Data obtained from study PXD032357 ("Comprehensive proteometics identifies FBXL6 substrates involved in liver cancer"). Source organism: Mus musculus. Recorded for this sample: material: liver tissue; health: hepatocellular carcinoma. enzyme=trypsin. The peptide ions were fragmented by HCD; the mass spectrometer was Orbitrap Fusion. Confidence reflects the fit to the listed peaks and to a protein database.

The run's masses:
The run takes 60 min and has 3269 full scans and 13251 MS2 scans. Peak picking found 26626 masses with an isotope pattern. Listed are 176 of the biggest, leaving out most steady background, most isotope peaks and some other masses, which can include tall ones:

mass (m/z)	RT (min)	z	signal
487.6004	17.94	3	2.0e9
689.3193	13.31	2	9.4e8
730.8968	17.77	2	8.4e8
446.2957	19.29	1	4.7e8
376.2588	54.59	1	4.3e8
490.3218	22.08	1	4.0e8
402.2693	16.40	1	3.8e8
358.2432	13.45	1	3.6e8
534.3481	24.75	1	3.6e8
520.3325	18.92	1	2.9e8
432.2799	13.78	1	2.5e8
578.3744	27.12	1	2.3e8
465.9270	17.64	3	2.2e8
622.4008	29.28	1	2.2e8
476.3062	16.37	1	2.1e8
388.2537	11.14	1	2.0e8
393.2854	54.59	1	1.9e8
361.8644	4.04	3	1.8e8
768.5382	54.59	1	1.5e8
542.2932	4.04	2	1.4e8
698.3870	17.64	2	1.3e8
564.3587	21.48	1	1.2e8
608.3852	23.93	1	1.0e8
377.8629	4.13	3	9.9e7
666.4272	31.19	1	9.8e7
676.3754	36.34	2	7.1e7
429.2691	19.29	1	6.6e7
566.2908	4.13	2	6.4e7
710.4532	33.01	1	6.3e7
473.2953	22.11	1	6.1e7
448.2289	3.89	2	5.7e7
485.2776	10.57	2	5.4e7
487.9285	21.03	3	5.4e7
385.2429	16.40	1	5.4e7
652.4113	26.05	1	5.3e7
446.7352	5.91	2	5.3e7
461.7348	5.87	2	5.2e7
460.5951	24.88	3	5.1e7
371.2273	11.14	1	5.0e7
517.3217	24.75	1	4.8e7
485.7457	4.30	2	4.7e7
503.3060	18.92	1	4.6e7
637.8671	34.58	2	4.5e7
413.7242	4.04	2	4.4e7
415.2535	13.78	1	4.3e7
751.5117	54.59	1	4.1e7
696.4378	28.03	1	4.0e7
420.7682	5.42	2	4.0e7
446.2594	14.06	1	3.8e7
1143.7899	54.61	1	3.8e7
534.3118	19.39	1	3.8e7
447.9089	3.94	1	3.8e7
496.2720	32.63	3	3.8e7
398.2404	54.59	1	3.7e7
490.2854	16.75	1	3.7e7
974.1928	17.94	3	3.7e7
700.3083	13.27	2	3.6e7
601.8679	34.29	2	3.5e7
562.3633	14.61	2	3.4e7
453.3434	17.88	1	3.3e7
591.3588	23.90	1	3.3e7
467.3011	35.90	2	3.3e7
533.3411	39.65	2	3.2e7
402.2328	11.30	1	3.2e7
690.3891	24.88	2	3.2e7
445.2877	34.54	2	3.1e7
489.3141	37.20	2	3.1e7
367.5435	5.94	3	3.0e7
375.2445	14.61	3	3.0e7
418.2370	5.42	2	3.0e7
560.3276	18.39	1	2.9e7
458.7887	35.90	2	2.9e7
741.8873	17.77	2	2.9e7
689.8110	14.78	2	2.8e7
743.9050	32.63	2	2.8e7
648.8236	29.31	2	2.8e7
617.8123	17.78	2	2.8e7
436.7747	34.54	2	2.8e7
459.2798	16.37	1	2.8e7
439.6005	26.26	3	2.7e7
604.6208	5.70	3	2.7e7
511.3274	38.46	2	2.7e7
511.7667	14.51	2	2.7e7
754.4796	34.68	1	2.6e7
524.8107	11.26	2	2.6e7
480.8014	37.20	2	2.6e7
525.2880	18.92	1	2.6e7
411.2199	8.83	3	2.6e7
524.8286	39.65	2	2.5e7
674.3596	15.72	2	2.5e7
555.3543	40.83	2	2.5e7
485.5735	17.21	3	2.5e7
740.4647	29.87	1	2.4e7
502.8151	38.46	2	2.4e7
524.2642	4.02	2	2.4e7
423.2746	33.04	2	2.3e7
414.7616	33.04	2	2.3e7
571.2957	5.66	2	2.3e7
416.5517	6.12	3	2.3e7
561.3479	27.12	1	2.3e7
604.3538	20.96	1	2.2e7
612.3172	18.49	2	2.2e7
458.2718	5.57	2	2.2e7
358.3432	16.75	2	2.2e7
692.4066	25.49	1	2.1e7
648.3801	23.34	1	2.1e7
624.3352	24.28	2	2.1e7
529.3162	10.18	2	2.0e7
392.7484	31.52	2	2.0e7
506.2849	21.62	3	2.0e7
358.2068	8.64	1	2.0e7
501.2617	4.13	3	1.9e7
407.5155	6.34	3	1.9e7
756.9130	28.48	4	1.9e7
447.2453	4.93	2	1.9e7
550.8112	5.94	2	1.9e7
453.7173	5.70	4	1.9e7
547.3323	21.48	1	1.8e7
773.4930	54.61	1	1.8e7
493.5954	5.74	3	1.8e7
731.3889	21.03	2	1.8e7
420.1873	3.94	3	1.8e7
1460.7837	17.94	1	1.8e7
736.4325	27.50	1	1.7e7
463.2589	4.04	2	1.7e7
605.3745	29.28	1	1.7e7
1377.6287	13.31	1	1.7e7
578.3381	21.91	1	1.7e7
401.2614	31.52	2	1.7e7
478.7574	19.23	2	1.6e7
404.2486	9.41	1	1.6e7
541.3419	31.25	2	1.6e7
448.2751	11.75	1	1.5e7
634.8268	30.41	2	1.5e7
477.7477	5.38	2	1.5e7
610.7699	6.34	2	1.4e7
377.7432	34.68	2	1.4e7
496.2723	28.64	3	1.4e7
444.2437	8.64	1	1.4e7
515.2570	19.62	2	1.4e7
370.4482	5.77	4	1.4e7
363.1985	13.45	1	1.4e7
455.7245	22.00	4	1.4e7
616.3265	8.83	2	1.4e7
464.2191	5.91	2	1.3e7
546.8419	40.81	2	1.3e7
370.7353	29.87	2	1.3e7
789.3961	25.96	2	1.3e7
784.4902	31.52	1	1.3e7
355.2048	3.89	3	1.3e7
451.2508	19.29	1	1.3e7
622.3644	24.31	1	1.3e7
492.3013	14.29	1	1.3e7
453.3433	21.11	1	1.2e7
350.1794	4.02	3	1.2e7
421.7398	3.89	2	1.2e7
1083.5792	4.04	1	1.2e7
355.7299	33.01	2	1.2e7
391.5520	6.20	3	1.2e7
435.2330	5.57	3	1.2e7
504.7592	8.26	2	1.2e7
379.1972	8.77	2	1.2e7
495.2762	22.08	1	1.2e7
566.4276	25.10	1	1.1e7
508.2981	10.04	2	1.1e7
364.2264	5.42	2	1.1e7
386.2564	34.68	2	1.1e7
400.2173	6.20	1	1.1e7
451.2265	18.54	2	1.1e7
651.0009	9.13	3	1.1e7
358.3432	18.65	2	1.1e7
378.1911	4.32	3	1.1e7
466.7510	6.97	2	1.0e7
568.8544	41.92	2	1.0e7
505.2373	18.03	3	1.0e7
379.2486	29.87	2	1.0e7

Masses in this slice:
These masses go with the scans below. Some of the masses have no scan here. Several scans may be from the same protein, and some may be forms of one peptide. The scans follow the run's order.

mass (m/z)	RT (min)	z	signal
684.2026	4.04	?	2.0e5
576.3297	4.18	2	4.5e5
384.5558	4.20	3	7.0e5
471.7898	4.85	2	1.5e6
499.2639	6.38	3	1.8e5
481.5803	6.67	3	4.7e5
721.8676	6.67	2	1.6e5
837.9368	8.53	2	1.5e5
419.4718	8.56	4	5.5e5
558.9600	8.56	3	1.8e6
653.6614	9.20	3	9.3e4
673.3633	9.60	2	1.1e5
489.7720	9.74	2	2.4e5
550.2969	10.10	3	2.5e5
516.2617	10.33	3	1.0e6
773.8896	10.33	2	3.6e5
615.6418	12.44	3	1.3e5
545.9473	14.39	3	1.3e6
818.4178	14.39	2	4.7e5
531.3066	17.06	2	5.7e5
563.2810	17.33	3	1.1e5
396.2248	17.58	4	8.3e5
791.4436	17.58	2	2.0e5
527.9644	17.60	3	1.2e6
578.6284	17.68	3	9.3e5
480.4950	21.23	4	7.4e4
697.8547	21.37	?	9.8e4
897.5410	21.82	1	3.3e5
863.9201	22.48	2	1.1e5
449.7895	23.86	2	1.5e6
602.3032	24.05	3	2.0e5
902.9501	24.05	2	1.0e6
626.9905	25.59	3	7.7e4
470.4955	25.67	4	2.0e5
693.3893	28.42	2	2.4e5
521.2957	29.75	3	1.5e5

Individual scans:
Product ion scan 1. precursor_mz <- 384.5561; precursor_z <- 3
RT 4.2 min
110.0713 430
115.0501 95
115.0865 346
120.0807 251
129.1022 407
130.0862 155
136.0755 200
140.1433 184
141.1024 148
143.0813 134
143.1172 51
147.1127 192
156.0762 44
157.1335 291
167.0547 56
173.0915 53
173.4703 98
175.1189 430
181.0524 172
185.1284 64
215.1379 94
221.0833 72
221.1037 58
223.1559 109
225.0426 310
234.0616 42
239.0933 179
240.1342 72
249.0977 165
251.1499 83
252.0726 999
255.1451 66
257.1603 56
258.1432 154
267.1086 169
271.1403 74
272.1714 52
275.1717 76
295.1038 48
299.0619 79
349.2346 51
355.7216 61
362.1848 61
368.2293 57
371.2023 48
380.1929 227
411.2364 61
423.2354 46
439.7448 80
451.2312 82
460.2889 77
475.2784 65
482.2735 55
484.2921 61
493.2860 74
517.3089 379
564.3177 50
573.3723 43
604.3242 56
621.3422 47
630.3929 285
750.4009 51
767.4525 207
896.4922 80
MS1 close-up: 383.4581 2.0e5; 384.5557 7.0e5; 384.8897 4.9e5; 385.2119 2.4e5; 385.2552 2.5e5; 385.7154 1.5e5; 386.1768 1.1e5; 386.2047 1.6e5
Ions assigned: y1+ +K 147.1127; y2+ +Q 275.1717; y3+ +K(gg) 517.3089; y4+ +I 630.3929; y5+ +H 767.4525; y6+ +E 896.4922; b2+ +AA 143.0813; y1-H2O+ 129.1022; y1-NH3+ 130.0862; y2-H2O+ 257.1603; y2-NH3+ 258.1432; y6-H2O++ 439.7448; a2+ 115.0865; internal-IEH-H2O 362.1848; internal-IEH 380.1929; internal-AIEH 451.2312; internal-HIK(gg) 493.2860; internal-HIK(gg)Q 621.3422; imm(H) 110.0713
Leading candidate: AAIEHIK(gg)QK
How sure: 0.99

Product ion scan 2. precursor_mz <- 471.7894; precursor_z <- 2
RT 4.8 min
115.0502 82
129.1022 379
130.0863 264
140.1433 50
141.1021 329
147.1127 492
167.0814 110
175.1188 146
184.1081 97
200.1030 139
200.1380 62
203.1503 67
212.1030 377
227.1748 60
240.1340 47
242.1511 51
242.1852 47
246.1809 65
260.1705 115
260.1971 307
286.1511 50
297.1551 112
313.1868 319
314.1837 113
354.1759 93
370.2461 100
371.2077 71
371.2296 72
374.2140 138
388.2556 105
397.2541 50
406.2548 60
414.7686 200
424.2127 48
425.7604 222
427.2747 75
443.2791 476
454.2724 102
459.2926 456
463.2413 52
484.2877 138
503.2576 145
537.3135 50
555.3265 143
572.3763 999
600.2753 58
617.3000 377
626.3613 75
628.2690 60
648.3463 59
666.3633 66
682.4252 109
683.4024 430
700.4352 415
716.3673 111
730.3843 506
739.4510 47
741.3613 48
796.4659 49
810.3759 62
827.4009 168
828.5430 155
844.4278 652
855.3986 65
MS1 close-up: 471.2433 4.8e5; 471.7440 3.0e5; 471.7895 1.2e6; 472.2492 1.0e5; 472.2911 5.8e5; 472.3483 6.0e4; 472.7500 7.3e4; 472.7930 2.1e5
Ions assigned: y1+ +K 147.1127; y2+ +I 260.1971; y3+ +Q 388.2556; y4+ +A 459.2926; y5+ +L 572.3763; y6+ +Q 700.4352; b2+ +K(gg)Q 371.2077; b3+ +L 484.2877; b4+ +A 555.3265; b6+ +QI 796.4659; y1-H2O+ 129.1022; y1-NH3+ 130.0863; y2-H2O+ 242.1852; y3-H2O+ 370.2461; y3-NH3+ 371.2296; y6-NH3+ 683.4024; b2-NH3+ 354.1759; b4-H2O+ 537.3135; b5-NH3+ 666.3633; internal-QLA 313.1868
Leading candidate: K(gg)QLAQIK
How sure: 0.99

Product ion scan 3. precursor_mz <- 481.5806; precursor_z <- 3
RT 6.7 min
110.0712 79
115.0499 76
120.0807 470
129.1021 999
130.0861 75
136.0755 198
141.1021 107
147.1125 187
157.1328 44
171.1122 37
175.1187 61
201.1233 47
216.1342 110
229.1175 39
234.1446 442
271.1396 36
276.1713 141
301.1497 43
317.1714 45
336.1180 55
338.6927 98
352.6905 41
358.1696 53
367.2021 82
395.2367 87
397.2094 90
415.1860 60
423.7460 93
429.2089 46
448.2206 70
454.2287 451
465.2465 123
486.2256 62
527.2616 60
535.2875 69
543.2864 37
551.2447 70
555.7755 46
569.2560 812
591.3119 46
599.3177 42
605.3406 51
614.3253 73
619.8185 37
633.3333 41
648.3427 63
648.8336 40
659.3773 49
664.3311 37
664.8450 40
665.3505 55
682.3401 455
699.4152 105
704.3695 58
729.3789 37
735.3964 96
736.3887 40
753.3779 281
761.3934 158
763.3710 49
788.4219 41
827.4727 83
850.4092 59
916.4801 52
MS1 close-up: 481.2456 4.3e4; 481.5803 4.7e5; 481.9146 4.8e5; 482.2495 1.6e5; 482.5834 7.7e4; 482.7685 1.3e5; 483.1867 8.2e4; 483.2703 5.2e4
Ions assigned: y1+ +K 147.1125; y2+ +S 234.1446; y3+ +Y 397.2094; y4+ +G 454.2287; y5+ +D 569.2560; y6+ +L 682.3401; y7+ +A 753.3779; y9++ +DK(gg) 555.7755; b2+ +FK 276.1713; b4+ +GD 448.2206; b6+ +K(gg)A 761.3934; y1-H2O+ 129.1021; y1-NH3+ 130.0861; y2-H2O+ 216.1342; y5-H2O+ 551.2447; y6-H2O+ 664.3311; internal-LD-CO 201.1233; internal-LD 229.1175; internal-KGD 301.1497; internal-DGY 336.1180; internal-DK(gg) 358.1696; internal-DK(gg)A 429.2089; internal-KGDK(gg) 543.2864; imm(F) 120.0807; imm(Y) 136.0755
Leading candidate: FKGDK(gg)ALDGYSK
How sure: 0.99

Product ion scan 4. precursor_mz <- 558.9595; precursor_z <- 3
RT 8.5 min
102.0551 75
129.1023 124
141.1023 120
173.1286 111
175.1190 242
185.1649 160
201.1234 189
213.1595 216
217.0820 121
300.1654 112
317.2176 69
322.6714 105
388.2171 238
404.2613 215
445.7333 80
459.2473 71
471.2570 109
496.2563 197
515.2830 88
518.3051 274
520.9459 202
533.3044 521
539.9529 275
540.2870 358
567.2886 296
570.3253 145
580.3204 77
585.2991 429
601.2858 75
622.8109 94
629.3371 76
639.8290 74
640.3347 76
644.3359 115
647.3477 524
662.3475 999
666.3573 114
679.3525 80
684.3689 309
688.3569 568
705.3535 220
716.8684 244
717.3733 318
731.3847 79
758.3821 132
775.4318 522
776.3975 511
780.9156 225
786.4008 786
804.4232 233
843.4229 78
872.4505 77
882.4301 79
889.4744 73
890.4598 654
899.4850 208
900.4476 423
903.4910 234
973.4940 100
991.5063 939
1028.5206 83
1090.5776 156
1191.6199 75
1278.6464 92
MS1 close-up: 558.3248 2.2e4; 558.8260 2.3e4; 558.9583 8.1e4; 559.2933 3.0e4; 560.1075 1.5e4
Ions assigned: y1+ +R 175.1190; y3+ +TK 404.2613; y4+ +E 533.3044; y5+ +E 662.3475; y6+ +L 775.4318; y6++ 388.2171; y7+ +D 890.4598; y7++ 445.7333; y8+ +T 991.5063; y8++ 496.2563; y9+ +V 1090.5776; y10+ +T 1191.6199; y11+ +S 1278.6464; y11++ 639.8290; y12++ +P 688.3569; y13++ +G 716.8684; b2+ +K(gg)G 300.1654; b5+ +PST 585.2991; b6+ +V 684.3689; b8+ +TD 900.4476; y5-H2O+ 644.3359; y5-H2O++ 322.6714; y7-H2O+ 872.4505; y8-H2O+ 973.4940; y12-H2O++ 679.3525; b5-H2O+ 567.2886; b6-H2O+ 666.3573; b8-H2O+ 882.4301; internal-TV-CO 173.1286; internal-TV 201.1234; internal-TD 217.0820; internal-PSTVTD 601.2858; imm(E) 102.0551; y11++ isotope 640.3347; y13++ isotope 717.3733
Leading candidate: K(gg)GPSTVTDLEETKR
How sure: 0.99

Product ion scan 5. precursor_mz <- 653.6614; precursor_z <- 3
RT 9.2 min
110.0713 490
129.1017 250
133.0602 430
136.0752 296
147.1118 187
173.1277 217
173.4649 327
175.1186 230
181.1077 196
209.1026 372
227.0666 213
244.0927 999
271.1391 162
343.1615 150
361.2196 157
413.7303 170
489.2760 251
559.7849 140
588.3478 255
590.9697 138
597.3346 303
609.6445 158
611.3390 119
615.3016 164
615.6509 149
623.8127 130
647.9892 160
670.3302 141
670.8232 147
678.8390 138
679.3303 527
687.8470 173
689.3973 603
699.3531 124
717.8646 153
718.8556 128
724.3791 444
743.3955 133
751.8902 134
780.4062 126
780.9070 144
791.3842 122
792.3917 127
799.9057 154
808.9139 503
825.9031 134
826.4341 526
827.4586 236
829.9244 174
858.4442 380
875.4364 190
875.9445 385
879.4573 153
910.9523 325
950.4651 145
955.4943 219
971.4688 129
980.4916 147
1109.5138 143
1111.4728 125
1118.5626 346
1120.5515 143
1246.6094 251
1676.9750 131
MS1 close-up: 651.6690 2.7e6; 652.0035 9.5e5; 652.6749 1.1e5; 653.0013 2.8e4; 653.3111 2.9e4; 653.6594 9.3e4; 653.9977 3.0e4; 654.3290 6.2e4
Ions assigned: y1+ +R 175.1186; y3+ +VS 361.2196; y4+ +Q 489.2760; y5+ +V 588.3478; y6+ +T 689.3973; y7++ +H 413.7303; y8+ +E 955.4943; y9+ +Y 1118.5626; y9++ 559.7849; y10+ +Q 1246.6094; y10++ 623.8127; y11++ +Q 687.8470; y12++ +K(gg) 808.9139; y13++ +V 858.4442; b2+ +DQ 244.0927; b3+ +V 343.1615; y10-NH3++ 615.3016; y11-H2O++ 678.8390; y11-NH3++ 679.3303; y12-H2O++ 799.9057; b2-NH3+ 227.0666; prec-NH3+++ 647.9892; imm(H) 110.0713; imm(Y) 136.0752
Leading candidate: DQVK(gg)QQYEHTVQVSR
How sure: 0.99

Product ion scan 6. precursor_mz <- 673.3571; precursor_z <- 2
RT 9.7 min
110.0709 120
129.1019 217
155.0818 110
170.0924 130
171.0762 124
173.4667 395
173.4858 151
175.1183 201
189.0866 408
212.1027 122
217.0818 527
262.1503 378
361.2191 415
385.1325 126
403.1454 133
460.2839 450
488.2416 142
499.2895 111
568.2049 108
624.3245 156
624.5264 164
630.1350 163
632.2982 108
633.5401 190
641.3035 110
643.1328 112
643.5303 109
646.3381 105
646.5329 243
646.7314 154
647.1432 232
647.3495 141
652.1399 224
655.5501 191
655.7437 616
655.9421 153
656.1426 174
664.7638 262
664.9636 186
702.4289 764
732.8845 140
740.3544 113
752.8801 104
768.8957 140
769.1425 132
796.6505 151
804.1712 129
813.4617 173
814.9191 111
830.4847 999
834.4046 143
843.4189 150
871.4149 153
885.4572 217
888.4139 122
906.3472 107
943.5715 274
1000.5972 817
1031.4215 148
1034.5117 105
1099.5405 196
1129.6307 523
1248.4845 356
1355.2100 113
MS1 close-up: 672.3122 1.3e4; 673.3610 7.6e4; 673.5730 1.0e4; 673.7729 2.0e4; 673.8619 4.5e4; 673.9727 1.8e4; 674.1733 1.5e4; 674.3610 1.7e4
Ions assigned: y1+ +R 175.1183; y2+ +S 262.1503; y3+ +V 361.2191; y4+ +V 460.2839; y5+ +K(gg) 702.4289; y6+ +Q 830.4847; y7+ +L 943.5715; y8+ +G 1000.5972; y9+ +E 1129.6307; b2+ +SE 217.0818; b4+ +EG 403.1454; y6-NH3+ 813.4617; b4-H2O+ 385.1325; a2+ 189.0866
Leading candidate: SEEGLQK(gg)VVSR
How sure: 0.99

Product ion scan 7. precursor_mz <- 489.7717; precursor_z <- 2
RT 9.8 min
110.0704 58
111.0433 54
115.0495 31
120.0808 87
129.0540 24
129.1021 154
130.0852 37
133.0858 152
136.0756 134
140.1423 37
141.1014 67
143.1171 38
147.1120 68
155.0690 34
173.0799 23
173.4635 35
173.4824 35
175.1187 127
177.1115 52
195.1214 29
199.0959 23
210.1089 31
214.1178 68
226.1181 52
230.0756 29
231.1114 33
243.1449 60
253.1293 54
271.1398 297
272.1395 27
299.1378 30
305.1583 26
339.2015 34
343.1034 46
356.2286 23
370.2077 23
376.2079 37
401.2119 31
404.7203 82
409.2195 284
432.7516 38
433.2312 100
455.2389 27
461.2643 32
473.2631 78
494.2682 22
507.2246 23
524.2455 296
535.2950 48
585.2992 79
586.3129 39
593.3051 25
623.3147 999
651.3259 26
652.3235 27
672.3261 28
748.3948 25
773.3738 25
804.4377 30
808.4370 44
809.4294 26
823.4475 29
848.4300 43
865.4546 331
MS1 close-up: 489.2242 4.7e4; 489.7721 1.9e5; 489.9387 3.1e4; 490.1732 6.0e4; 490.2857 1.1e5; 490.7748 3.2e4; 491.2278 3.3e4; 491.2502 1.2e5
Ions assigned: y1+ +R 175.1187; y3+ +SF 409.2195; y4+ +D 524.2455; y5+ +V 623.3147; y6+ +K(gg) 865.4546; y6++ 433.2312; b2+ +LK(gg) 356.2286; y2-NH3+ 305.1583; y4-NH3+ 507.2246; y6-NH3+ 848.4300; b2-NH3+ 339.2015; imm(F) 120.0808
Leading candidate: LK(gg)VDSFR
How sure: 0.99

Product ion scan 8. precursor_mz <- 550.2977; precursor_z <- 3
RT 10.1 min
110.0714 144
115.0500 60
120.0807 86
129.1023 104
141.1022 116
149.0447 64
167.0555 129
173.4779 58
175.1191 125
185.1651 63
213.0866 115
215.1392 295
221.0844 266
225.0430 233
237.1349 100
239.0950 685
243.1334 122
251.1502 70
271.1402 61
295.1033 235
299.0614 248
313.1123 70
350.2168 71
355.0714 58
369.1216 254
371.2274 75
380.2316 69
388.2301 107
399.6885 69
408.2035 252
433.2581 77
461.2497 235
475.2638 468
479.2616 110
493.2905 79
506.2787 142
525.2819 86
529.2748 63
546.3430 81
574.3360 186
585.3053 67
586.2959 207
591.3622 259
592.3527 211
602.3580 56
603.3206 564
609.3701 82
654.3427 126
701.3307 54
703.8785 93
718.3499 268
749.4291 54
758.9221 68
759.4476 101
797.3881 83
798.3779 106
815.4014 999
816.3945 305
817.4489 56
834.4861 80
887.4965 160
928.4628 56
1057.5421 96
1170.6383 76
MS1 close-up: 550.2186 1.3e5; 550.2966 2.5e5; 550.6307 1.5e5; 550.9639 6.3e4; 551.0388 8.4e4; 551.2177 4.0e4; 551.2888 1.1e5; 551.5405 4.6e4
Ions assigned: y1+ +R 175.1191; y3+ +NV 388.2301; y4+ +S 475.2638; y5+ +Q 603.3206; y6+ +D 718.3499; y7+ +P 815.4014; y7++ 408.2035; y8+ +K(gg) 1057.5421; y8++ 529.2748; y9+ +I 1170.6383; y10++ +H 654.3427; y11++ +V 703.8785; b2+ +EL 243.1334; b4+ +VH 479.2616; b5+ +I 592.3527; b6+ +K(gg) 834.4861; y5-H2O+ 585.3053; y5-NH3+ 586.2959; y6-NH3+ 701.3307; y7-H2O+ 797.3881; y7-NH3+ 798.3779; y7-NH3++ 399.6885; b4-H2O+ 461.2497; b5-H2O+ 574.3360; b6-NH3+ 817.4489; a2+ 215.1392; internal-PD 213.0866; internal-VH 237.1349; internal-HI 251.1502; internal-LVH 350.2168; internal-HIK(gg) 493.2905; imm(H) 110.0714
Leading candidate: ELVHIK(gg)PDQSNVR
How sure: 0.99

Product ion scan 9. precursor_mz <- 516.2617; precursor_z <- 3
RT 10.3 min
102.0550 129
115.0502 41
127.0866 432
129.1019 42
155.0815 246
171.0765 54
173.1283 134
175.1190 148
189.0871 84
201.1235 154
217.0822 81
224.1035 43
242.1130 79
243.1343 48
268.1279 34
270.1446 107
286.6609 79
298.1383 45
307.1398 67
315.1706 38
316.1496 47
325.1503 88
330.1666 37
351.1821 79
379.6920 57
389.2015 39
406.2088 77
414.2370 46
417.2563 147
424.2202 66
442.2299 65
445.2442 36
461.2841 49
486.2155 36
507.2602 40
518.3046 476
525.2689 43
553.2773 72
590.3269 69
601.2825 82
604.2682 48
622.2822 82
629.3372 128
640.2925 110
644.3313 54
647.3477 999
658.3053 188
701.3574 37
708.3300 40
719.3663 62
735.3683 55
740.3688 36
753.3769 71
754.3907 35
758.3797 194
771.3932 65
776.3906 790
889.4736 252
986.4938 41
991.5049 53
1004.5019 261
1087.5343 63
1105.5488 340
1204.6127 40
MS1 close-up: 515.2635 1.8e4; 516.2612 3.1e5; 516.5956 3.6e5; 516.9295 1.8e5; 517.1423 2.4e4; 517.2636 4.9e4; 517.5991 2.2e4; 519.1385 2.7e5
Ions assigned: y1+ +R 175.1190; y2+ +K(gg) 417.2563; y3+ +T 518.3046; y4+ +E 647.3477; y5+ +E 776.3906; y6+ +L 889.4736; y6++ 445.2442; y7+ +D 1004.5019; y8+ +T 1105.5488; y8++ 553.2773; y9+ +V 1204.6127; b2+ +GP 155.0815; b3+ +S 242.1130; b5+ +TV 442.2299; b7+ +TD 658.3053; b8+ +L 771.3932; y4-H2O+ 629.3372; y4-H2O++ 315.1706; y5-H2O+ 758.3797; y5-H2O++ 379.6920; y7-H2O+ 986.4938; y8-H2O+ 1087.5343; y10-H2O++ 644.3313; b3-H2O+ 224.1035; b4-H2O+ 325.1503; b5-H2O+ 424.2202; b6-H2O+ 525.2689; b7-H2O+ 640.2925; b8-H2O+ 753.3769; a2+ 127.0866; a5+ 414.2370; internal-ST-H2O 171.0765; internal-TV-CO 173.1283; internal-ST 189.0871; internal-TV 201.1235; internal-TD 217.0822; internal-LE 243.1343; internal-VTD-H2O 298.1383; internal-VTD 316.1496; internal-TDL 330.1666; internal-STVT 389.2015; internal-PSTVTD 601.2825; imm(E) 102.0550
Leading candidate: GPSTVTDLEETK(gg)R
How sure: 0.99

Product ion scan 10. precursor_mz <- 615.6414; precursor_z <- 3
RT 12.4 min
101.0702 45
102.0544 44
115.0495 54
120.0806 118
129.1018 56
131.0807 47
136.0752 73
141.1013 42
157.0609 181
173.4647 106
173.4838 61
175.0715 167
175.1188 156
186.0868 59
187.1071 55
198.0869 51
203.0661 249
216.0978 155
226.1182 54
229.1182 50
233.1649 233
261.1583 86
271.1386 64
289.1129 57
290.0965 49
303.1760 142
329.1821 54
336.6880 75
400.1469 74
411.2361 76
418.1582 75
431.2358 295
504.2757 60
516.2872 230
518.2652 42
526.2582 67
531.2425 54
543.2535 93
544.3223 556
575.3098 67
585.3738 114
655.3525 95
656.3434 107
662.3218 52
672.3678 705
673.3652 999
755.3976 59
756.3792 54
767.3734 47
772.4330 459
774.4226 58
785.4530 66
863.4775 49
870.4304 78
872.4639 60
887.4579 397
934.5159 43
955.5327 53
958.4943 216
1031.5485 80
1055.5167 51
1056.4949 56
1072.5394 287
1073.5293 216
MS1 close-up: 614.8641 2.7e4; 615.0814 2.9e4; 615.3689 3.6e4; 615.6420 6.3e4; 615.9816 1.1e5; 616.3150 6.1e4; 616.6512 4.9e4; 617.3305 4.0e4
Ions assigned: y1+ +R 175.1188; y2+ +Q 303.1760; y3+ +Q 431.2358; y4+ +L 544.3223; y5+ +E 673.3652; y6+ +V 772.4330; y7+ +D 887.4579; y8+ +A 958.4943; y9+ +N 1072.5394; b2+ +SD 203.0661; b3+ +S 290.0965; b4+ +Q 418.1582; b5+ +L 531.2425; y5-H2O+ 655.3525; y5-NH3+ 656.3434; y6-NH3+ 755.3976; y7-NH3+ 870.4304; y9-NH3+ 1055.5167; b4-H2O+ 400.1469; a2+ 175.0715; internal-NA 186.0868; internal-SQ-H2O 198.0869; internal-SQ 216.0978; internal-VE 229.1182; internal-SQL 329.1821; internal-K(gg)NAD 543.2535; imm(Q) 101.0702; imm(E) 102.0544
Leading candidate: SDSQLK(gg)NADVELQQR
How sure: 0.99

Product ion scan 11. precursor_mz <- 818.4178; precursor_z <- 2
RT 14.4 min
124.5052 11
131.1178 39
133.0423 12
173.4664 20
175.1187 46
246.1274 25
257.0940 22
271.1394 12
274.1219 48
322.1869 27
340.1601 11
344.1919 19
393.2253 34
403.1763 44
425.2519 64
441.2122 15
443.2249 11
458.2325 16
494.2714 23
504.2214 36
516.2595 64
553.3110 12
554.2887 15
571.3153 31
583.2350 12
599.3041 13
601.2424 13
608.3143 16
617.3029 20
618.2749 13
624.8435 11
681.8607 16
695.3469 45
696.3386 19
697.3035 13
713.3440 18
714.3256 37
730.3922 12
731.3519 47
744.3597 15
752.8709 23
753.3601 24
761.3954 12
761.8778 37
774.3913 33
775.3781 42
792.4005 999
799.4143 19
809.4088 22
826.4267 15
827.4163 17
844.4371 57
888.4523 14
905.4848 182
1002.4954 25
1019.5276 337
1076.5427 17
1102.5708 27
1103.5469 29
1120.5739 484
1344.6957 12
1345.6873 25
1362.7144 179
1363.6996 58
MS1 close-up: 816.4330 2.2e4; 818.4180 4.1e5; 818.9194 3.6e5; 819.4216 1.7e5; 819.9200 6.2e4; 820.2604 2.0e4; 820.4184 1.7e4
Ions assigned: y1+ +R 175.1187; y2+ +F 322.1869; y3+ +A 393.2253; y4+ +T 494.2714; y5+ +N 608.3143; y6+ +S 695.3469; y7+ +P 792.4005; y8+ +L 905.4848; y9+ +N 1019.5276; y10+ +T 1120.5739; y11+ +K(gg) 1362.7144; y11++ 681.8607; y12++ +C(cam) 761.8778; b2+ +IC(cam) 274.1219; b3+ +K(gg) 516.2595; b4+ +T 617.3029; b5+ +N 731.3519; b6+ +L 844.4371; y7-H2O+ 774.3913; y7-NH3+ 775.3781; y8-NH3+ 888.4523; y9-NH3+ 1002.4954; y10-H2O+ 1102.5708; y10-NH3+ 1103.5469; y11-H2O+ 1344.6957; y11-NH3+ 1345.6873; y12-H2O++ 752.8709; y12-NH3++ 753.3601; b5-H2O+ 713.3440; b5-NH3+ 714.3256; b6-H2O+ 826.4267; a2+ 246.1274; prec-H2O++ 809.4088; internal-K(gg)T 344.1919; internal-C(cam)K(gg) 403.1763; internal-K(gg)TN 458.2325; internal-C(cam)K(gg)T 504.2214; imm(C(cam)) 133.0423
Leading candidate: IC(cam)K(gg)TNLPSNTAFR
How sure: 0.99

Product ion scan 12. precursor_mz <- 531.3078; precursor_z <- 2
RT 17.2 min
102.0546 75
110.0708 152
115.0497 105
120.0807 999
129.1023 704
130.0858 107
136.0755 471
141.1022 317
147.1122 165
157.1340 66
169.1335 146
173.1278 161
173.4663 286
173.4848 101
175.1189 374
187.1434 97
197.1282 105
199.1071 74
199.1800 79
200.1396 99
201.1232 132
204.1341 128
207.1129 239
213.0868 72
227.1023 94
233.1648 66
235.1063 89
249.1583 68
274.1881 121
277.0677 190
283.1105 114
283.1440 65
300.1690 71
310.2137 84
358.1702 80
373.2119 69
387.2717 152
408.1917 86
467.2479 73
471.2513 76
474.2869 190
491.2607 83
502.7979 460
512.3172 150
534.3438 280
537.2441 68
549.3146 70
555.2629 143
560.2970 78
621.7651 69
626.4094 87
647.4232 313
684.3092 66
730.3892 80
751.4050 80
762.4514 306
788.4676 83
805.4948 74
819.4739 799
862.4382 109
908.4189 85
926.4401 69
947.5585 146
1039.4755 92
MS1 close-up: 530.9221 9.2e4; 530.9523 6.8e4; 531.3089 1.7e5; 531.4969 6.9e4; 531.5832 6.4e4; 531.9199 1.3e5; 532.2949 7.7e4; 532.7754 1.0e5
Ions assigned: y1+ +R 175.1189; y2+ +V 274.1881; y3+ +L 387.2717; y4+ +F 534.3438; y5+ +I 647.4232; y6+ +D 762.4514; y7+ +G 819.4739; b2+ +K(gg)G 300.1690; y6-NH3++ 373.2119; b2-NH3+ 283.1440; imm(F) 120.0807
Leading candidate: K(gg)GDIFLVR
How sure: 0.99

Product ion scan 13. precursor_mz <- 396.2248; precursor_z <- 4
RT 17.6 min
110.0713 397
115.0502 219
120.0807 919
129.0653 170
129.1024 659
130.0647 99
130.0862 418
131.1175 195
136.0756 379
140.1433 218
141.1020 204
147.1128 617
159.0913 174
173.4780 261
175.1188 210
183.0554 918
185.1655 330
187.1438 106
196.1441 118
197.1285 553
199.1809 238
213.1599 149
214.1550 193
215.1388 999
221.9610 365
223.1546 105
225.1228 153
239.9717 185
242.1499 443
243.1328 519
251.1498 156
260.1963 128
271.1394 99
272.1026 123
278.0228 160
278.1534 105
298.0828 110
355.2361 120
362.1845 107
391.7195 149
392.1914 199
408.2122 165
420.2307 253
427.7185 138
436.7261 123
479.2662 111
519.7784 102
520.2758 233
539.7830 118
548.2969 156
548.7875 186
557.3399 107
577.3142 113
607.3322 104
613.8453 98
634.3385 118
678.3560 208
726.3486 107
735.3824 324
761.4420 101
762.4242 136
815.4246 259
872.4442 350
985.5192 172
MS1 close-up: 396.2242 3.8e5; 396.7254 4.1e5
Ions assigned: y1+ +K 147.1128; y2+ +M 278.1534; y3+ +N 392.1914; y4+ +K(gg) 634.3385; y5+ +T 735.3824; y6+ +H 872.4442; y6++ 436.7261; y7+ +I 985.5192; y9++ +LQ 613.8453; b2+ +LE 243.1328; b11+++ 479.2662; y1-H2O+ 129.1024; y1-NH3+ 130.0862; y6-H2O++ 427.7185; y8-H2O++ 548.2969; y8-NH3++ 548.7875; b2-H2O+ 225.1228; a2+ 215.1388; prec-H2O++++ 391.7195; internal-ILQ 355.2361; imm(H) 110.0713
Leading candidate: LEILQIHTK(gg)NMK
How sure: 0.99

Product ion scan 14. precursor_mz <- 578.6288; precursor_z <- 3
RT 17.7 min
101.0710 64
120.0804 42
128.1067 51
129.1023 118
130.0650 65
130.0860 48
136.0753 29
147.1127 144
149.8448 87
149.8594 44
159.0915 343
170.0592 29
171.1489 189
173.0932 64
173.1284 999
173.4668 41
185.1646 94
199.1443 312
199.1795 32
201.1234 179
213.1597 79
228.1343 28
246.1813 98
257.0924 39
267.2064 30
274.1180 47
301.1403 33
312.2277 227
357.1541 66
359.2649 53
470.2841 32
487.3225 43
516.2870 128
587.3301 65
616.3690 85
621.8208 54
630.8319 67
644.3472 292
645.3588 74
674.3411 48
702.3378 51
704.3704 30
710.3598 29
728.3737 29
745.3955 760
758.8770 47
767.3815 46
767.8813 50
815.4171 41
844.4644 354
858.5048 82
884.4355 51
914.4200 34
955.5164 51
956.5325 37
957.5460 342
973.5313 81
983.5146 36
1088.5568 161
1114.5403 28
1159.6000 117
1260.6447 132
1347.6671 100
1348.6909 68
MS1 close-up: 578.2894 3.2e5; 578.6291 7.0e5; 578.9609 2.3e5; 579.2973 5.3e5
Ions assigned: y1+ +K 147.1127; y2+ +V 246.1813; y3+ +L 359.2649; y4+ +Q 487.3225; y5+ +E 616.3690; y6+ +K(gg) 858.5048; y7+ +D 973.5313; y8+ +D 1088.5568; y9+ +A 1159.6000; y10+ +T 1260.6447; y11+ +S 1347.6671; y11++ 674.3411; y12++ +W 767.3815; b2+ +TV 201.1234; y1-H2O+ 129.1023; y1-NH3+ 130.0860; y7-H2O+ 955.5164; y10-H2O++ 621.8208; a2+ 173.1284; internal-TA 173.0932; internal-LV-CO 185.1646; internal-LV 213.1597; internal-WS 274.1180; imm(Q) 101.0710; imm(W) 159.0915; y12++ isotope 767.8813
Leading candidate: TVWSTADDK(gg)EQLVK
How sure: 0.99

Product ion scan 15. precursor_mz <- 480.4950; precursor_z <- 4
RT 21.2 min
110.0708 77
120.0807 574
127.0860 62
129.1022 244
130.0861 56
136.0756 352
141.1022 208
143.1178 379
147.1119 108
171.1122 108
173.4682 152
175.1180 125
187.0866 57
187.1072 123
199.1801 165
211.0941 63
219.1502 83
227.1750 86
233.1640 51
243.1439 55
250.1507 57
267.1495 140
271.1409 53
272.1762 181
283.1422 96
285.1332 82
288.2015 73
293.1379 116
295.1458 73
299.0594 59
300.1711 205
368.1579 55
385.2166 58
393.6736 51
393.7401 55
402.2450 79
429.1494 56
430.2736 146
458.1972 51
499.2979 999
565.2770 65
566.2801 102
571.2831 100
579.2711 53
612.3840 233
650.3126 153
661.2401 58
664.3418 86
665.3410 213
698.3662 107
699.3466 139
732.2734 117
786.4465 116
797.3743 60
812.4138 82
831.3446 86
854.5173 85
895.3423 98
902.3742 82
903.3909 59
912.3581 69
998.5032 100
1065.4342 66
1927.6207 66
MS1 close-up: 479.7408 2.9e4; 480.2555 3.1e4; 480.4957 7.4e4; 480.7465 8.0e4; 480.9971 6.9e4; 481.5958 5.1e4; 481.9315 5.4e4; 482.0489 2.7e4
Ions assigned: y1+ +R 175.1180; y2+ +I 288.2015; y3+ +N 402.2450; y4+ +P 499.2979; y4++ 250.1507; y5+ +I 612.3840; y6+ +K(gg) 854.5173; b2+ +AV 171.1122; b7+ 831.3446; b8+ +A 902.3742; b9+ +Y 1065.4342; y3-NH3+ 385.2166; b3-H2O+ 300.1711; a2+ 143.1178; internal-FH 285.1332; imm(H) 110.0708; imm(F) 120.0807; imm(Y) 136.0756
Leading candidate: AVFHM(ox)DNAYK(gg)IPNIR
How sure: 0.99

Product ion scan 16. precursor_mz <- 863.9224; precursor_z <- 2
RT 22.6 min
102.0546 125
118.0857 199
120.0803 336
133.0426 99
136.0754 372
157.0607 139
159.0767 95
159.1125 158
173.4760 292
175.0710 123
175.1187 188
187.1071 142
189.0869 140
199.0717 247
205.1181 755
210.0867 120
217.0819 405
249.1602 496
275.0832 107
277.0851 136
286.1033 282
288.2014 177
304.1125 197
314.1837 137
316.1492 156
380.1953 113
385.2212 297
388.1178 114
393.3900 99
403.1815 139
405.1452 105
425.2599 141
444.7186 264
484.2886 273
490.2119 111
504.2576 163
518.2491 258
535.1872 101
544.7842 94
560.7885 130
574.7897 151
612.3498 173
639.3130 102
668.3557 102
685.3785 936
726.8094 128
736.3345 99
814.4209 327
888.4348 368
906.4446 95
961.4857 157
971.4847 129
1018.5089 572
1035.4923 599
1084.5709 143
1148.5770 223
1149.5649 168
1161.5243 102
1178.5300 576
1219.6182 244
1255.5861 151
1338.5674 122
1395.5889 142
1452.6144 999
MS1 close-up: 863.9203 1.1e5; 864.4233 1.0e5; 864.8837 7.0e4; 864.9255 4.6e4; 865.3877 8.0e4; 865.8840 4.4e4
Ions assigned: y1+ +V 118.0857; y2+ +S 205.1181; b2+ +K(gg)A 314.1837; b3+ +A 385.2212; b4+ +V 484.2886; b5+ +Q 612.3498; b7+ +M(ox)E 888.4348; b7++ 444.7186; b8+ +F 1035.4923; b8++ 518.2491; b9+ +L 1148.5770; b9++ 574.7897; b10+ +A 1219.6182; y2-H2O+ 187.1071; y3-H2O+ 316.1492; y4-H2O+ 403.1815; y5-H2O+ 490.2119; internal-SSE-H2O 286.1033; internal-SSE 304.1125; internal-QM(ox)E 405.1452; imm(E) 102.0546; imm(F) 120.0803
Leading candidate: K(gg)AAVQM(ox)EFLASSESV
How sure: 0.99

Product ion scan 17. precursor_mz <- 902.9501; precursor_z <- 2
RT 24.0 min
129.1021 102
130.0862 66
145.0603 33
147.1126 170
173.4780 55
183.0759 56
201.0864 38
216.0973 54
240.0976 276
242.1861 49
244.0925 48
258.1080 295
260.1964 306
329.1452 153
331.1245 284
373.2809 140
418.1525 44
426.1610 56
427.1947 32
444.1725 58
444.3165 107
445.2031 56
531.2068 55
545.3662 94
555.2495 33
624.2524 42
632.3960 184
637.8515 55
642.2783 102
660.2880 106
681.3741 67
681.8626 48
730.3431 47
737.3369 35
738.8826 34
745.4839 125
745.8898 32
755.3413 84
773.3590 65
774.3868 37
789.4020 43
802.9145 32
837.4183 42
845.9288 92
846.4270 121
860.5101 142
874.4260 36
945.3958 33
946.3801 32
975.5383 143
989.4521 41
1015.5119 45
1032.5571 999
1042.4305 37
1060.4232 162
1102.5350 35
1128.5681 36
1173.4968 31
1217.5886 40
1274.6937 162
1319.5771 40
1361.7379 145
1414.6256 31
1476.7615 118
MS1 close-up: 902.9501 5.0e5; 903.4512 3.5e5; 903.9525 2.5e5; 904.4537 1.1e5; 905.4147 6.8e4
Ions assigned: y1+ +K 147.1126; y2+ +L 260.1964; y3+ +I 373.2809; y4+ +A 444.3165; y5+ +T 545.3662; y6+ +S 632.3960; y7+ +L 745.4839; y8+ +D 860.5101; y9+ +D 975.5383; y10+ +G 1032.5571; y11+ +K(gg) 1274.6937; y11++ 637.8515; y12+ +S 1361.7379; y12++ 681.3741; y13+ +D 1476.7615; y13++ 738.8826; y15++ +GA 802.9145; y16++ +S 846.4270; b2+ +(ac)-AS 201.0864; b3+ +G 258.1080; b4+ +A 329.1452; b5+ +D 444.1725; b6+ +S 531.2068; b9+ +K(gg)GD 945.3958; b10+ +D 1060.4232; b11+ +L 1173.4968; b15++ 773.3590; y1-H2O+ 129.1021; y1-NH3+ 130.0862; y2-H2O+ 242.1861; y16-H2O++ 837.4183; b2-H2O+ 183.0759; b3-H2O+ 240.0976; b5-H2O+ 426.1610; b7-H2O+ 755.3413; b14-H2O+ 1414.6256; internal-SG 145.0603; internal-SGA 216.0973; internal-GAD 244.0925; internal-SGAD 331.1245; internal-DSK(gg)-H2O 427.1947; internal-DSK(gg) 445.2031
Leading candidate: (ac)-ASGADSK(gg)GDDLSTAILK
How sure: 0.99

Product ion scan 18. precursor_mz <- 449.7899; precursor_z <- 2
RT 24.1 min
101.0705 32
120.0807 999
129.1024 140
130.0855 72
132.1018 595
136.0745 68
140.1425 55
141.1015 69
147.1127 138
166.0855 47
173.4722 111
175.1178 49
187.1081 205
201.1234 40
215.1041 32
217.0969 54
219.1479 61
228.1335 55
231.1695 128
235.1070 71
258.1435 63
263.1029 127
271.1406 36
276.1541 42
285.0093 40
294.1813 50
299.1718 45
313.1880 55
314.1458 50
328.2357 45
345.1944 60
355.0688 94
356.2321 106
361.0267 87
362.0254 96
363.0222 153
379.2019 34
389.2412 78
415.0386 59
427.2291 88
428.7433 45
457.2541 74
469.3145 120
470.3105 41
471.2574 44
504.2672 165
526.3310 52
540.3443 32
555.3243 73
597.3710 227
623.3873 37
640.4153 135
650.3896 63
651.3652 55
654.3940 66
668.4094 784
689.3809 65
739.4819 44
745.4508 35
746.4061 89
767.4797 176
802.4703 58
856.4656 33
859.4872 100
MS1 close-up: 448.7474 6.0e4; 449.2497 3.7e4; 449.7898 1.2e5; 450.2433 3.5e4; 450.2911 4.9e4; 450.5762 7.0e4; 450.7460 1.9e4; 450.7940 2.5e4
Ions assigned: y1+ +I 132.1018; y2+ +V 231.1695; b2+ +K(gg)L 356.2321; b3+ +L 469.3145; b4+ +G 526.3310; b5+ +A 597.3710; b6+ +A 668.4094; b7+ +V 767.4797; b6-H2O+ 650.3896; a2+ 328.2357; a6+ 640.4153; a7+ 739.4819; internal-GAAV 299.1718; internal-LGAA 313.1880
Leading candidate: K(gg)LLGAAVI
How sure: 0.99

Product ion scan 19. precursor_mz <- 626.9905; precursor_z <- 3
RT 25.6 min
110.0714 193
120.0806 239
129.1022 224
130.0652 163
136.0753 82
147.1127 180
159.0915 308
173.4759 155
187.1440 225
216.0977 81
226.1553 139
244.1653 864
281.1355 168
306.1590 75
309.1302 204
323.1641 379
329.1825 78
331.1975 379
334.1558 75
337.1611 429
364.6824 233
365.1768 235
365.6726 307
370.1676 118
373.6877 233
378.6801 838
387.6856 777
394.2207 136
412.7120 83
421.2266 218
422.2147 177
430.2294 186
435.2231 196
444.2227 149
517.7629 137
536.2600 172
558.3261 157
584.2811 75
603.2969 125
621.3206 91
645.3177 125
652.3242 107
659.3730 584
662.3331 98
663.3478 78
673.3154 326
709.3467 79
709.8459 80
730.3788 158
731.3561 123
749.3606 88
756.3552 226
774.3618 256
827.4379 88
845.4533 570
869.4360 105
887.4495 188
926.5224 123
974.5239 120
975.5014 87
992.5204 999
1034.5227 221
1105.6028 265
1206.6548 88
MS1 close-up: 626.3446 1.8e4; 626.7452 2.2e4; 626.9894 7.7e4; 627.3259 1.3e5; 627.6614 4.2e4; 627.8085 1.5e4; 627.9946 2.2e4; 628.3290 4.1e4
Ions assigned: y1+ +K 147.1127; y2+ +P 244.1653; y3+ +S 331.1975; y5+ +NL 558.3261; y6+ +T 659.3730; y7+ +W 845.4533; y8+ +F 992.5204; y9+ +I 1105.6028; y10+ +T 1206.6548; b4+ 309.1302; b5+ +I 422.2147; b6+ +N 536.2600; b7+ +H 673.3154; b7++ 337.1611; b8+ +T 774.3618; b8++ 387.6856; b9+ +I 887.4495; b9++ 444.2227; b10+ +F 1034.5227; b10++ 517.7629; y1-H2O+ 129.1022; y2-H2O+ 226.1553; y7-H2O+ 827.4379; y8-NH3+ 975.5014; y11-H2O++ 663.3478; b8-H2O+ 756.3552; b8-H2O++ 378.6801; b9-H2O+ 869.4360; b9-H2O++ 435.2231; b12-H2O++ 652.3242; b13-H2O++ 709.3467; a4+ 281.1355; a5+ 394.2207; a7+ 645.3177; prec-NH3+++ 621.3206; internal-TN 216.0977; internal-FW-CO 306.1590; internal-TNL 329.1825; internal-FW 334.1558; imm(H) 110.0714; imm(F) 120.0806; imm(W) 159.0915; b13-H2O++ isotope 709.8459
Leading candidate: GGGHINHTIFWTNLSPK
How sure: 0.99

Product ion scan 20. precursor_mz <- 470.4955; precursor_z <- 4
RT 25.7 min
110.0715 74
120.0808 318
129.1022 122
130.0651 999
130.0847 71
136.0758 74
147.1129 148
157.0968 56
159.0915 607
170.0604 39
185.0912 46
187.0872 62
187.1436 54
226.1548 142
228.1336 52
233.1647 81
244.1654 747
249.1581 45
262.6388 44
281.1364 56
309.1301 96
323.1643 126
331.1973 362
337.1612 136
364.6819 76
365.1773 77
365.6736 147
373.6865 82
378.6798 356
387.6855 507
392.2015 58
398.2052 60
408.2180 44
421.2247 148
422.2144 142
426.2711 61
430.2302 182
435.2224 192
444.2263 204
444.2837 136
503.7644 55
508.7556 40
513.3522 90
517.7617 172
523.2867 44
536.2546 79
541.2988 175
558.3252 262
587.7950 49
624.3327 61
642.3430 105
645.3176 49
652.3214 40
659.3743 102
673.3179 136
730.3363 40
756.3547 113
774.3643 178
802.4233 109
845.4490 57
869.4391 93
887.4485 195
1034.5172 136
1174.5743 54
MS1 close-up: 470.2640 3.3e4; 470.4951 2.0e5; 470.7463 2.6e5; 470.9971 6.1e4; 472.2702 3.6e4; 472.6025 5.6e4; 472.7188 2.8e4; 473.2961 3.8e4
The same neutral mass as scan 19, at another charge and at about the same time. Shared peaks include scan 19's b10+, b10++, y1+, y2+, y3+, y5+, y6+ and y7+.
Ions assigned: y1+ +K 147.1129; y2+ +P 244.1654; y3+ +S 331.1973; y4+ +L 444.2837; y5+ +N 558.3252; y6+ +T 659.3743; y7+ +W 845.4490; b4+ 309.1301; b5+ +I 422.2144; b6+ +N 536.2546; b7+ +H 673.3179; b7++ 337.1612; b8+ +T 774.3643; b8++ 387.6855; b9+ +I 887.4485; b9++ 444.2263; b10+ +F 1034.5172; b10++ 517.7617; y1-H2O+ 129.1022; y1-NH3+ 130.0847; y2-H2O+ 226.1548; y3-H2O++ 157.0968; y4-H2O+ 426.2711; y5-NH3+ 541.2988; y6-NH3+ 642.3430; b8-H2O+ 756.3547; b8-H2O++ 378.6798; b9-H2O+ 869.4391; b9-H2O++ 435.2224; b10-H2O++ 508.7556; b12-H2O++ 652.3214; a4+ 281.1364; a7+ 645.3176; internal-SP 185.0912; internal-IN 228.1336; imm(H) 110.0715; imm(F) 120.0808; imm(W) 159.0915
Leading candidate: GGGHINHTIFWTNLSPK
How sure: 0.99

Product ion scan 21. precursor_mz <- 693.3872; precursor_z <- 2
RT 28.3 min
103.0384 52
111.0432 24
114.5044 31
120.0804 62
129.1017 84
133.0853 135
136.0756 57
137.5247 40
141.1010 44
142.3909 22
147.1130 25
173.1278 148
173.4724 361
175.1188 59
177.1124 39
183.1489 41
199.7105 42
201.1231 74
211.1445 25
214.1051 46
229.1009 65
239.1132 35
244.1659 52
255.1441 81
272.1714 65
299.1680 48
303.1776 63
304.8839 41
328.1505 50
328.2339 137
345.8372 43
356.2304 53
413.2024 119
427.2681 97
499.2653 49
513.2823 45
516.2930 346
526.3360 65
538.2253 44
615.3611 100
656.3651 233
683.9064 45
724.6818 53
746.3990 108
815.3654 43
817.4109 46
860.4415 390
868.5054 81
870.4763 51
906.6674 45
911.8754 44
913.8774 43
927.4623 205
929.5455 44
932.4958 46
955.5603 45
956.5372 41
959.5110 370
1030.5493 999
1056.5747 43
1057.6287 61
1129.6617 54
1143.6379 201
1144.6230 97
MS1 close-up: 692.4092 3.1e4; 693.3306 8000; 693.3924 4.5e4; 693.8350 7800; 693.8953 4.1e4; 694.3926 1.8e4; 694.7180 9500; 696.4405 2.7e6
Ions assigned: y1+ +R 175.1188; y2+ +P 272.1714; y4+ +PF 516.2930; y5+ +V 615.3611; y6+ +M 746.3990; y7+ +N 860.4415; y8+ +V 959.5110; y9+ +A 1030.5493; y10+ +L 1143.6379; b2+ +K(gg)L 356.2304; b3+ +A 427.2681; b4+ +V 526.3360; b7+ +NMV 870.4763; y2-NH3+ 255.1441; y4-NH3+ 499.2653; a2+ 328.2339; imm(F) 120.0804
Leading candidate: K(gg)LAVNMVPFPR
How sure: 0.99

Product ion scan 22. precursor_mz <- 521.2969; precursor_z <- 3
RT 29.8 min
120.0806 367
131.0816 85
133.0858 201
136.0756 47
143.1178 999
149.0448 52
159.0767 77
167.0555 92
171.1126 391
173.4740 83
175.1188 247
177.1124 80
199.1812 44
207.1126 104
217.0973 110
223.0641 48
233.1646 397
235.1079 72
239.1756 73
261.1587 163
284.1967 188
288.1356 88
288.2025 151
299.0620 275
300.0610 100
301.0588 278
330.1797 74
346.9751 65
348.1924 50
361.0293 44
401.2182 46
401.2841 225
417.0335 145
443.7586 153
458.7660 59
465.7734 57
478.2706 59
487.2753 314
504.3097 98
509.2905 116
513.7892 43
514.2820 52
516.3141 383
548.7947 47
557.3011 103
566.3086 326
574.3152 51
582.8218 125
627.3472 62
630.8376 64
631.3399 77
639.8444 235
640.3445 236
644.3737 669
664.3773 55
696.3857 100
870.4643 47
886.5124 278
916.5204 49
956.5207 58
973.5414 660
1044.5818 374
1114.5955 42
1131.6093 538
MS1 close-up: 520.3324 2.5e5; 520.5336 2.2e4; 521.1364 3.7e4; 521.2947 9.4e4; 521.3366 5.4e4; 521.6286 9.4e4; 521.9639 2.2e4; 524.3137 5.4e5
Ions assigned: y1+ +R 175.1188; y2+ +L 288.2025; y3+ +L 401.2841; y4+ +D 516.3141; y5+ +Q 644.3737; y6+ +K(gg) 886.5124; y6++ 443.7586; y7+ +S 973.5414; y7++ 487.2753; y8+ +A 1044.5818; y9+ +S 1131.6093; y9++ 566.3086; y10++ +F 639.8444; y11++ +L 696.3857; b2+ +GL 171.1126; b3+ +L 284.1967; y5-NH3+ 627.3472; y7-NH3+ 956.5207; y7-H2O++ 478.2706; y8-H2O++ 513.7892; y8-NH3++ 514.2820; y9-H2O++ 557.3011; y10-H2O++ 630.8376; a2+ 143.1178; internal-SA-CO 131.0816; internal-SA 159.0767; internal-FS-CO 207.1126; internal-FS-H2O 217.0973; internal-LF-CO 233.1646; internal-FS 235.1079; internal-LF 261.1587; internal-SK(gg) 330.1797; internal-LFS 348.1924; imm(F) 120.0806; y10-H2O++ isotope 631.3399; y10++ isotope 640.3445
Leading candidate: GLLFSASK(gg)QDLLR
How sure: 0.99

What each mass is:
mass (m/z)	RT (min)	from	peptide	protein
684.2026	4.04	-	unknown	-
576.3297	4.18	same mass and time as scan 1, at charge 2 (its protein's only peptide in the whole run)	AAIEHIK(gg)QK	Apoc1 (rests on one peptide)
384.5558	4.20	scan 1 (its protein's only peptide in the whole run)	AAIEHIK(gg)QK	Apoc1 (rests on one peptide)
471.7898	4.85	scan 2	K(gg)QLAQIK	Vcp
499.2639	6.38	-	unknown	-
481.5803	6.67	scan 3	FKGDK(gg)ALDGYSK	Ap2a2 (or a close relative)
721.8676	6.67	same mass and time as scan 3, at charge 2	FKGDK(gg)ALDGYSK	Ap2a2 (or a close relative)
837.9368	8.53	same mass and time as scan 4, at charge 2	K(gg)GPSTVTDLEETKR	Ap2a2
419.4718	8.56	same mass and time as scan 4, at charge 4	K(gg)GPSTVTDLEETKR	Ap2a2
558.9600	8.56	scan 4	K(gg)GPSTVTDLEETKR	Ap2a2
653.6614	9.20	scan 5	DQVK(gg)QQYEHTVQVSR	Sec14l2
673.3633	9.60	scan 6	SEEGLQK(gg)VVSR	Hsd11b1
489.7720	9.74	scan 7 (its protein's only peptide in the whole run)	LK(gg)VDSFR	Psme3 (rests on one peptide)
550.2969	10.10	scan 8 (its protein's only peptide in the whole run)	ELVHIK(gg)PDQSNVR	Slc12a4 (rests on one peptide)
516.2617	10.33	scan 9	GPSTVTDLEETK(gg)R	Ap2a2
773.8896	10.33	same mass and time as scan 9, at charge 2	GPSTVTDLEETK(gg)R	Ap2a2
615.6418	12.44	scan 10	SDSQLK(gg)NADVELQQR	Ap2a2
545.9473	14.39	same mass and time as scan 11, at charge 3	IC(cam)K(gg)TNLPSNTAFR	Xdh
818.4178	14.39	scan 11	IC(cam)K(gg)TNLPSNTAFR	Xdh
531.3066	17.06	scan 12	K(gg)GDIFLVR	Vcp
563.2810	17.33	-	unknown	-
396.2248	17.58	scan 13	LEILQIHTK(gg)NMK	Vcp
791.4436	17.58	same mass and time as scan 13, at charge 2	LEILQIHTK(gg)NMK	Vcp
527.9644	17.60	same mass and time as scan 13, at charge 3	LEILQIHTK(gg)NMK	Vcp
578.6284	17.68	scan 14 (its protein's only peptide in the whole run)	TVWSTADDK(gg)EQLVK	Spint2 (rests on one peptide)
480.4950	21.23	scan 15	AVFHM(ox)DNAYK(gg)IPNIR	Xdh
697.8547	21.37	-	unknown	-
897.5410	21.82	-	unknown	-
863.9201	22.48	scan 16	K(gg)AAVQM(ox)EFLASSESV	Slc2a2
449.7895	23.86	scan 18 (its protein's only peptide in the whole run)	K(gg)LLGAAVI	Tmem176a (rests on one peptide)
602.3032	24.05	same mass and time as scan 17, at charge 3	(ac)-ASGADSK(gg)GDDLSTAILK	Vcp
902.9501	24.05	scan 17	(ac)-ASGADSK(gg)GDDLSTAILK	Vcp
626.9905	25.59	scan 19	GGGHINHTIFWTNLSPK	Sod2
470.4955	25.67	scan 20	GGGHINHTIFWTNLSPK	Sod2
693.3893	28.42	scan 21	K(gg)LAVNMVPFPR	Tubb4b (or a close relative)
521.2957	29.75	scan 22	GLLFSASK(gg)QDLLR	Sec14l2

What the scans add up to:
- Scans 2, 12, 13 and 17: 4 peptides of Transitional endoplasmic reticulum ATPase (Vcp, Q01853). These scans cover residues 2-18, 148-155, 211-217 and 378-389 of its 806 residues.
- Scans 3, 4, 9 and 10: 4 peptides of AP-2 complex subunit alpha-2 (Ap2a2, P17427). These scans cover residues 44-55, 564-578 and 619-632 of its 938 residues. 1 of the peptides could also come from a close relative.
- Scans 5 and 22: 2 peptides of SEC14-like protein 2 (Sec14l2, Q99J08). These scans cover residues 110-122 and 272-286 of its 403 residues.
- Scans 11 and 15: 2 peptides of Xanthine dehydrogenase/oxidase (Xdh, Q00519). These scans cover residues 884-898 and 903-915 of its 1335 residues.